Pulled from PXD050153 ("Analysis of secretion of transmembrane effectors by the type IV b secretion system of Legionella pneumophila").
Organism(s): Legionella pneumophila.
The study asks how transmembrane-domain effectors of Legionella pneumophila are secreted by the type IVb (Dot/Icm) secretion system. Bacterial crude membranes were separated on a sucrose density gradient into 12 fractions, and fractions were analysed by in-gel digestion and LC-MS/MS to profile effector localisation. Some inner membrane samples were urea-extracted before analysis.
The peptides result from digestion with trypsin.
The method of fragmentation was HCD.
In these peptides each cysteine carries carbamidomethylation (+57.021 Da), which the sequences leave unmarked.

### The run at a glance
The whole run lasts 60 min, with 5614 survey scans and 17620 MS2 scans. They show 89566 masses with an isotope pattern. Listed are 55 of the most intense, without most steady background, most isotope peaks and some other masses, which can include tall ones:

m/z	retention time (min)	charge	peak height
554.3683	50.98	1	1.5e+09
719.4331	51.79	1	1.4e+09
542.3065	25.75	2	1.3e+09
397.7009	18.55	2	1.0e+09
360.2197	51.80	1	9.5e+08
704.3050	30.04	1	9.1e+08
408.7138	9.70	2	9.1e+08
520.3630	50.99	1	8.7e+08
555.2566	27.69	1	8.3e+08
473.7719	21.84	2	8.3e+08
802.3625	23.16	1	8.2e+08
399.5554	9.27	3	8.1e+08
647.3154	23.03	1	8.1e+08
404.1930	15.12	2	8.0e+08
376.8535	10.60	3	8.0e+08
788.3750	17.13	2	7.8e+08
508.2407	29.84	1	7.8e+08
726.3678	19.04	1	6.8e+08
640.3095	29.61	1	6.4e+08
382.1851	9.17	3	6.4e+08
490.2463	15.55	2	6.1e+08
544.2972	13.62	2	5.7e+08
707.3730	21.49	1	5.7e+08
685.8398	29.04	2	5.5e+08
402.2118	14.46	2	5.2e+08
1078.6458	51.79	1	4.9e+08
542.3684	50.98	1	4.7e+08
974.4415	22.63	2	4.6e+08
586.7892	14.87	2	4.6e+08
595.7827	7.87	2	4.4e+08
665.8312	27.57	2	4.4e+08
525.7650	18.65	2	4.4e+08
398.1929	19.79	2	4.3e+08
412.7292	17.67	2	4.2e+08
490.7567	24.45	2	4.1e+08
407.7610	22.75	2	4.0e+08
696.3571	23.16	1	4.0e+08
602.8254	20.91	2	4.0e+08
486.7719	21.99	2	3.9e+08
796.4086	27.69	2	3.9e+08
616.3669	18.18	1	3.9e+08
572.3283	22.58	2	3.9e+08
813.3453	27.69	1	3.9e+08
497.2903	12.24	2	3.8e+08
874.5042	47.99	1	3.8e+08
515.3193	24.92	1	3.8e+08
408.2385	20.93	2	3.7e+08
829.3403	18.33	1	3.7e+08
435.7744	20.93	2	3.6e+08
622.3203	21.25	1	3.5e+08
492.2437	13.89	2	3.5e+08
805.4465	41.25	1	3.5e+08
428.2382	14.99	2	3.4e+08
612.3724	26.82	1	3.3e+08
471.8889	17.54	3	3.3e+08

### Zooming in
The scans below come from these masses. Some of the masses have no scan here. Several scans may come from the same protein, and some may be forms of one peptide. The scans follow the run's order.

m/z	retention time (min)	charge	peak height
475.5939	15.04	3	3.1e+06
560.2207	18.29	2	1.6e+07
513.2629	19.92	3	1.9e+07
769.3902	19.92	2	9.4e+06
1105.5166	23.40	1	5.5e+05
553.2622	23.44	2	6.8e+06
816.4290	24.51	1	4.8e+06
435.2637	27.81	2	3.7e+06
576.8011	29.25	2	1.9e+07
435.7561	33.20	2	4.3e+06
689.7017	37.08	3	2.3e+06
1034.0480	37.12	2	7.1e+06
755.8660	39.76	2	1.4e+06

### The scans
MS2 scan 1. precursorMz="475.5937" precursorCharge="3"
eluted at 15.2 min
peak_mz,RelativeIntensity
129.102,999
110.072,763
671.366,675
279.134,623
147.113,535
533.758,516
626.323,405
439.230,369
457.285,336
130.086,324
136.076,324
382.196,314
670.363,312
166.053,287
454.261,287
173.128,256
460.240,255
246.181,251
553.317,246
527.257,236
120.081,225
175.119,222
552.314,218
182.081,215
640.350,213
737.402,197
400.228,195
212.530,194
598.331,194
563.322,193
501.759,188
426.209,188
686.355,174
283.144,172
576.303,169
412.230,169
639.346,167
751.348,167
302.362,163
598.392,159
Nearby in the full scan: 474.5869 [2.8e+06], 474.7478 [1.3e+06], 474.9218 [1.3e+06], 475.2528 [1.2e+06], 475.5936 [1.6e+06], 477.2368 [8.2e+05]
First choice: RPGDTVHVGM(+15.99)IVK - 99%
From: Alpha-2-macroglobulin (JBJ86_02540, A0AAN5T038)
Marked peaks: 129.102 y1-H2O; 110.072 imm. H; 147.113 y1; 533.758 b10^2; 626.323 b6; 130.086 y1-NH3; 382.196 b7^2; 454.261 parent-CH4SO^3; 460.240 b9^2; 246.181 y2; 527.257 b5; 400.228 y7^2; 598.331 a6; 563.322 y5; 426.209 b4; 598.392 y6-CH4SO

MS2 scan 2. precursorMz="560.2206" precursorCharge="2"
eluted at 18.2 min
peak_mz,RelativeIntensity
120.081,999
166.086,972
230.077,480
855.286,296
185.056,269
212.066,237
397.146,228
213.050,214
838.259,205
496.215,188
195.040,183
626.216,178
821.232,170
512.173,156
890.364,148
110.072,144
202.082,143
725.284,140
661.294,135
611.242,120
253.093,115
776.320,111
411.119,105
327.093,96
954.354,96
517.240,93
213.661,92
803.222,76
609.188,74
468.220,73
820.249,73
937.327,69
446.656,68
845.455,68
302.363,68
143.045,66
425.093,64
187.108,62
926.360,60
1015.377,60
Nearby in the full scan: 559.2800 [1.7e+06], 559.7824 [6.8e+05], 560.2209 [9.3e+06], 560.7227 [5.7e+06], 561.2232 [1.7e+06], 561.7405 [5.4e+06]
First choice: DNNDGSHDVF - 99%
From: Alpha-2-macroglobulin (JBJ86_02540, A0AAN5T038)
Marked peaks: 120.081 imm. F; 166.086 y1; 230.077 b2; 855.286 b8; 212.066 b2-H2O; 397.146 internal-DGSH; 213.050 b2-NH3; 838.259 b8-NH3; 890.364 y8; 110.072 imm. H; 202.082 a2; 661.294 y6; 253.093 internal-HD; 776.320 y7; 327.093 b3-NH3; 954.354 b9; 517.240 y4; 937.327 b9-NH3; 926.360 a9

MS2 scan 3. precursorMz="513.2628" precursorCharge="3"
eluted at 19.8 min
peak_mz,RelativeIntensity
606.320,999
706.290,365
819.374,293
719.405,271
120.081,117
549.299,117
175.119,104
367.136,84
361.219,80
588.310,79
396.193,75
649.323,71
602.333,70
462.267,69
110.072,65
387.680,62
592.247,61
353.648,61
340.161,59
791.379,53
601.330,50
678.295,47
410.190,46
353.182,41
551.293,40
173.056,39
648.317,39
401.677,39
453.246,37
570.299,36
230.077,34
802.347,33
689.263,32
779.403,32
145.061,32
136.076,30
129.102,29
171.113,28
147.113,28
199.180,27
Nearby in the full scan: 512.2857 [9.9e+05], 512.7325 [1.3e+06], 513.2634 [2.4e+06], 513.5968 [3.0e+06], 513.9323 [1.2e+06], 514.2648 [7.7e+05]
First choice: DNHPQNLLGSTSVR - 99%
From: Alpha-2-macroglobulin (JBJ86_02540, A0AAN5T038)
Marked peaks: 606.320 y6; 706.290 b6; 819.374 b7; 719.405 y7; 549.299 y5; 175.119 y1; 367.136 b3; 361.219 y3; 588.310 y6-H2O; 462.267 y4; 110.072 imm. H; 592.247 b5; 353.648 b6^2; 340.161 internal-PQN; 791.379 a7; 678.295 a6; 410.190 b7^2; 401.677 b7-NH3^2; 453.246 internal-PQNL; 230.077 b2; 802.347 b7-NH3; 689.263 b6-NH3; 145.061 internal-GS; 171.113 internal-LG

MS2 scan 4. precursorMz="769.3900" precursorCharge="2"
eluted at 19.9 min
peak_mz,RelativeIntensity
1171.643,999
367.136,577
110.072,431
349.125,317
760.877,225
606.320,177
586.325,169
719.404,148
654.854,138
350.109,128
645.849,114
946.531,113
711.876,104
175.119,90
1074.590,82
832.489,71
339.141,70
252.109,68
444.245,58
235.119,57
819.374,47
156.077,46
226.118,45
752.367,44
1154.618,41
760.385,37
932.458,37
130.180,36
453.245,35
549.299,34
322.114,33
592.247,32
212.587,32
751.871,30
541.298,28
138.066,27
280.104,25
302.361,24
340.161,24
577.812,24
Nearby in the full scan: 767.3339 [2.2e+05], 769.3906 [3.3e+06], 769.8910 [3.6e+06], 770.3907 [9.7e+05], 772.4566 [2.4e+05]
Same neutral mass as scan 3, in a different charge state and at about the same time. Recurring here: scan 3's b3, b5, b7, y1, y5, y6 and y7.
First choice: DNHPQNLLGSTSVR - 99%
From: Alpha-2-macroglobulin (JBJ86_02540, A0AAN5T038)
Marked peaks: 1171.643 y11; 367.136 b3; 110.072 imm. H; 349.125 b3-H2O; 760.877 parent-NH3^2; 606.320 y6; 586.325 y11^2; 719.404 y7; 654.854 y12^2; 350.109 b3-NH3; 645.849 y12-H2O^2; 946.531 y9; 711.876 y13^2; 175.119 y1; 1074.590 y10; 832.489 y8; 339.141 a3; 252.109 internal-NH; 235.119 internal-HP; 819.374 b7; 226.118 internal-PQ; 1154.618 y11-NH3; 760.385 parent-H2O^2; 932.458 b8; 453.245 internal-PQNL; 549.299 y5; 592.247 b5; 340.161 internal-PQN; 577.812 y11-NH3^2

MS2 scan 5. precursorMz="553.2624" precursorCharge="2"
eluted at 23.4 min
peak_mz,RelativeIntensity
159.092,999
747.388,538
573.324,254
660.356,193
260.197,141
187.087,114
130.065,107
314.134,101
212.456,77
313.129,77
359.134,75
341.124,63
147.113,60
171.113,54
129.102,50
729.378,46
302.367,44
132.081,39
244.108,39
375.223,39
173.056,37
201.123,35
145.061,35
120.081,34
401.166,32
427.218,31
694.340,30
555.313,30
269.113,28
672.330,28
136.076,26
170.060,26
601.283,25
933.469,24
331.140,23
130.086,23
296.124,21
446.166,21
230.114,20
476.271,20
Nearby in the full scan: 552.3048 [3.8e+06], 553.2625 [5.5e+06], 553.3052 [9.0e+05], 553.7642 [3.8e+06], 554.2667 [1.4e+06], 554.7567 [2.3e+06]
First choice: DGWSSPTDLK - 99%
From: Alpha-2-macroglobulin (JBJ86_02540, A0AAN5T038)
Marked peaks: 159.092 imm. W; 747.388 y7; 573.324 y5; 660.356 y6; 260.197 y2; 314.134 internal-PTD; 359.134 b3; 341.124 b3-H2O; 147.113 y1; 129.102 y1-H2O; 729.378 y7-H2O; 244.108 internal-GW; 375.223 y3; 173.056 b2; 145.061 a2; 401.166 internal-SPTD; 427.218 internal-PTDL; 555.313 y5-H2O; 933.469 y8; 331.140 a3; 130.086 y1-NH3; 296.124 internal-PTD-H2O; 446.166 b4; 476.271 y4

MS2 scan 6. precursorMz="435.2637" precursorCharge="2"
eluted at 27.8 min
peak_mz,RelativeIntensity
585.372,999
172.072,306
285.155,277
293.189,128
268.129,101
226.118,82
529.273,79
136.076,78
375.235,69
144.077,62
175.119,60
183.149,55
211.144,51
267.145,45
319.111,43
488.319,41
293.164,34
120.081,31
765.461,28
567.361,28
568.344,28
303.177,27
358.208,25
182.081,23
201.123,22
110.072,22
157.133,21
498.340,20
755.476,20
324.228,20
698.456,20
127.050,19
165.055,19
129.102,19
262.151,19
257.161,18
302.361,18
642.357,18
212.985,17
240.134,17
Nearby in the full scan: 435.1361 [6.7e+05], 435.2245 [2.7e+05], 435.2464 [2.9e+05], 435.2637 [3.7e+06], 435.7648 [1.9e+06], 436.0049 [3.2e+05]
First choice: NGLPILSR - 99%
From: Alpha-2-macroglobulin (JBJ86_02540, A0AAN5T038)
Marked peaks: 585.372 y5; 172.072 b2; 285.155 b3; 293.189 y5^2; 268.129 b3-NH3; 375.235 y3; 144.077 a2; 175.119 y1; 183.149 internal-LP-CO; 211.144 internal-LP; 267.145 b3-H2O; 488.319 y4; 567.361 y5-H2O; 568.344 y5-NH3; 358.208 y3-NH3; 201.123 internal-LS; 755.476 y7; 324.228 internal-LPI; 698.456 y6; 262.151 y2; 257.161 a3

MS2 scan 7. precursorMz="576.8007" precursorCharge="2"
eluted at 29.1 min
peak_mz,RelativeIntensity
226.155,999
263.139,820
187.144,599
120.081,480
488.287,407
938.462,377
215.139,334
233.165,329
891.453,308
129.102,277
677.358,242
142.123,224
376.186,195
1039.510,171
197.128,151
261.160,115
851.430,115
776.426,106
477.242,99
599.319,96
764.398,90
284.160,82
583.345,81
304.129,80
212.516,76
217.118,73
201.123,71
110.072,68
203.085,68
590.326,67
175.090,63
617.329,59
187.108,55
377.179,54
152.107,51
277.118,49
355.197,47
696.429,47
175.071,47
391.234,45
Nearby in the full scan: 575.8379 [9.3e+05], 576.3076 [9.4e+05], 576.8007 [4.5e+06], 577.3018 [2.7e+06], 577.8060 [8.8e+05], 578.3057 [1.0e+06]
First choice: ITSSFEPKPF - 99%
From: Alpha-2-macroglobulin (JBJ86_02540, A0AAN5T038)
Marked peaks: 226.155 internal-PK; 263.139 y2; 187.144 a2; 120.081 imm. F; 488.287 y4; 938.462 y8; 215.139 b2; 1039.510 y9; 197.128 b2-H2O; 851.430 y7; 599.319 y5-H2O; 764.398 y6; 284.160 b3-H2O; 617.329 y5; 277.118 internal-FE; 355.197 internal-EPK; 175.071 internal-SS; 391.234 y3

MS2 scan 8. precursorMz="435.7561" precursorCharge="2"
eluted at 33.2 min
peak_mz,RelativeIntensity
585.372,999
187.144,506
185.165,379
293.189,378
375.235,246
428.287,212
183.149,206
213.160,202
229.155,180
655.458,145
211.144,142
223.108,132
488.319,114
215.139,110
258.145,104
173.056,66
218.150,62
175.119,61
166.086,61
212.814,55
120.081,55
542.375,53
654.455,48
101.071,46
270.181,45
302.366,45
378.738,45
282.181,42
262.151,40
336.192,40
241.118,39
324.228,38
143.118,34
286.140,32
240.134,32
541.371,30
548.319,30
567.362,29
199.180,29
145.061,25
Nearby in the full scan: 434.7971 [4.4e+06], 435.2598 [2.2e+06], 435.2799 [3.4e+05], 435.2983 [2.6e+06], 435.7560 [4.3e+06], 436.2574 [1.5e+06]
Relative to scan 6, the neutral mass is about 0.98 Da heavier. The peaks in common include that scan's y1, y2, y3, y4, y5 and y5^2. Moved by the same mass: scan 6's b2 to 173.056, b3 to 286.140.
First choice: N(+0.98)GLPILSR - 98%
From: Alpha-2-macroglobulin (JBJ86_02540, A0AAN5T038)
Marked peaks: 585.372 y5; 293.189 y5^2; 375.235 y3; 183.149 internal-LP-CO; 211.144 internal-LP; 488.319 y4; 258.145 a3; 173.056 b2; 175.119 y1; 262.151 y2; 324.228 internal-LPI; 286.140 b3; 567.362 y5-H2O; 145.061 a2

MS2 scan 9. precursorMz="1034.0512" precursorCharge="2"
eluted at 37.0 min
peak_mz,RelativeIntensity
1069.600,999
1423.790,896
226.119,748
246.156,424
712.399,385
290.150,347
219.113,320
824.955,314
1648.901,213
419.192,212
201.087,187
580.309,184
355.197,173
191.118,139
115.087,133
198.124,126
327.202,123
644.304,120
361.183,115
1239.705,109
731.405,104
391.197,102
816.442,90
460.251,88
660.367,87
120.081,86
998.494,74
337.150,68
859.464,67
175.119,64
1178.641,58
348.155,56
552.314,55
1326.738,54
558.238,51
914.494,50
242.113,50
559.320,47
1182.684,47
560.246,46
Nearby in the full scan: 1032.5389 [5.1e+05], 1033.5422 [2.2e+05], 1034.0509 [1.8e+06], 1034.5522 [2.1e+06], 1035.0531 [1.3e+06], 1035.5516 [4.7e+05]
First choice: AFAEPQPSGLPLQATVVDAR - 99%
From: Alpha-2-macroglobulin (JBJ86_02540, A0AAN5T038)
Marked peaks: 1069.600 y10; 1423.790 y14; 226.119 internal-PQ; 246.156 y2; 712.399 y14^2; 290.150 b3; 219.113 b2; 824.955 y16^2; 1648.901 y16; 419.192 b4; 201.087 internal-AE; 580.309 internal-PQPSGL; 355.197 internal-PSGL; 191.118 a2; 198.124 internal-PQ-CO; 644.304 b6; 361.183 y3; 1239.705 y12; 731.405 y7; 391.197 a4; 816.442 y16-NH3^2; 460.251 y4; 660.367 y6; 120.081 imm. F; 998.494 b10; 859.464 y8; 175.119 y1; 348.155 internal-FAE; 1326.738 y13; 242.113 internal-PSG; 559.320 y5; 1182.684 y11

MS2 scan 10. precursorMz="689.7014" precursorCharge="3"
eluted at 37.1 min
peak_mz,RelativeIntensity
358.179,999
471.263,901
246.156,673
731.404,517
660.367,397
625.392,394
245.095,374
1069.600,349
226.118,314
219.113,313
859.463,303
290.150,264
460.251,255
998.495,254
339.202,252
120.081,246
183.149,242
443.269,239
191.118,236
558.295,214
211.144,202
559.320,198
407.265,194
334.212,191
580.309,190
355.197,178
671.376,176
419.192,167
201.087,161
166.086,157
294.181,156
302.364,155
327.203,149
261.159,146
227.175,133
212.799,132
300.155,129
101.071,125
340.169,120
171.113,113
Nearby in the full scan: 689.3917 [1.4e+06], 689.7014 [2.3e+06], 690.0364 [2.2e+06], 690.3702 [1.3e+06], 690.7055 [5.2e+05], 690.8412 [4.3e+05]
Same neutral mass as scan 9, at another charge and at about the same time. Shared peaks include that scan's b10, y2, y4, y5, y6, y7, y8 and y10.
First choice: AFAEPQPSGLPLQATVVDAR - 99%
From: Alpha-2-macroglobulin (JBJ86_02540, A0AAN5T038)
Marked peaks: 246.156 y2; 731.404 y7; 660.367 y6; 1069.600 y10; 219.113 b2; 859.463 y8; 290.150 b3; 460.251 y4; 998.495 b10; 339.202 internal-PLQ; 120.081 imm. F; 191.118 a2; 559.320 y5; 580.309 internal-PQPSGL; 355.197 internal-PSGL; 419.192 b4; 101.071 imm. Q

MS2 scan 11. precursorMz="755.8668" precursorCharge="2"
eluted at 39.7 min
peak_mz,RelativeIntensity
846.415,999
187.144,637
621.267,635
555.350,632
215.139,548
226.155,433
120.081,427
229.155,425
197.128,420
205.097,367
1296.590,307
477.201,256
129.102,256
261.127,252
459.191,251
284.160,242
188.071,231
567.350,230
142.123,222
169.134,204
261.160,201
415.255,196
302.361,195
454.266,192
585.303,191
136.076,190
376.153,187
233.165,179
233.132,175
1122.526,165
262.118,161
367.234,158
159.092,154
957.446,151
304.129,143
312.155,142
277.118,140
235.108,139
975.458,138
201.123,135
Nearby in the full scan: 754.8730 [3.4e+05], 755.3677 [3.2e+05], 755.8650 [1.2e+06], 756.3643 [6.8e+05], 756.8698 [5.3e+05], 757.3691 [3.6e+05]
Relative to scan 7, this peptide measures about 358.13 Da heavier. The peaks in common include scan 7's b2. Moved by the same mass: scan 7's y2 to 621.267 (y5 here), y4 to 846.415 (y7 here), y5 to 975.458 (y8 here), y6 to 1122.526 (y9 here), y8 to 1296.590 (y11 here).
First choice: ITSSFEPKPFDGW - 99%
From: Alpha-2-macroglobulin (JBJ86_02540, A0AAN5T038)
Marked peaks: 846.415 y7; 187.144 a2; 621.267 y5; 215.139 b2; 226.155 internal-PK; 120.081 imm. F; 197.128 b2-H2O; 205.097 y1; 1296.590 y11; 284.160 b3-H2O; 585.303 internal-PKPFD; 1122.526 y9; 262.118 y2; 159.092 imm. W; 957.446 y8-H2O; 277.118 internal-FE; 235.108 internal-SF; 975.458 y8

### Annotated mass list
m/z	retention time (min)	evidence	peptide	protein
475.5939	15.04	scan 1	RPGDTVHVGM(+15.99)IVK	Alpha-2-macroglobulin (A0AAN5T038)
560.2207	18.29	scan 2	DNNDGSHDVF	Alpha-2-macroglobulin (A0AAN5T038)
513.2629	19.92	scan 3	DNHPQNLLGSTSVR	Alpha-2-macroglobulin (A0AAN5T038)
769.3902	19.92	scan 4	DNHPQNLLGSTSVR	Alpha-2-macroglobulin (A0AAN5T038)
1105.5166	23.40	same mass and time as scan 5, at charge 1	DGWSSPTDLK	Alpha-2-macroglobulin (A0AAN5T038)
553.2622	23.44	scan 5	DGWSSPTDLK	Alpha-2-macroglobulin (A0AAN5T038)
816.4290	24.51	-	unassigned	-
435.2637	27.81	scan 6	NGLPILSR	Alpha-2-macroglobulin (A0AAN5T038)
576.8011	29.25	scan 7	ITSSFEPKPF	Alpha-2-macroglobulin (A0AAN5T038)
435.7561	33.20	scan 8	N(+0.98)GLPILSR	Alpha-2-macroglobulin (A0AAN5T038)
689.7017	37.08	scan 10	AFAEPQPSGLPLQATVVDAR	Alpha-2-macroglobulin (A0AAN5T038)
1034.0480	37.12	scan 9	AFAEPQPSGLPLQATVVDAR	Alpha-2-macroglobulin (A0AAN5T038)
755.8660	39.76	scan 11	ITSSFEPKPFDGW	Alpha-2-macroglobulin (A0AAN5T038)

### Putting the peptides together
- Scans 1, 2, 3, 4, 5, 6, 7, 8, 9, 10 and 11: 8 peptides of Alpha-2-macroglobulin (JBJ86_02540, A0AAN5T038). These scans cover residues 587-596, 617-624, 701-713, 715-734, 775-788 and 799-818 of its 1921 residues.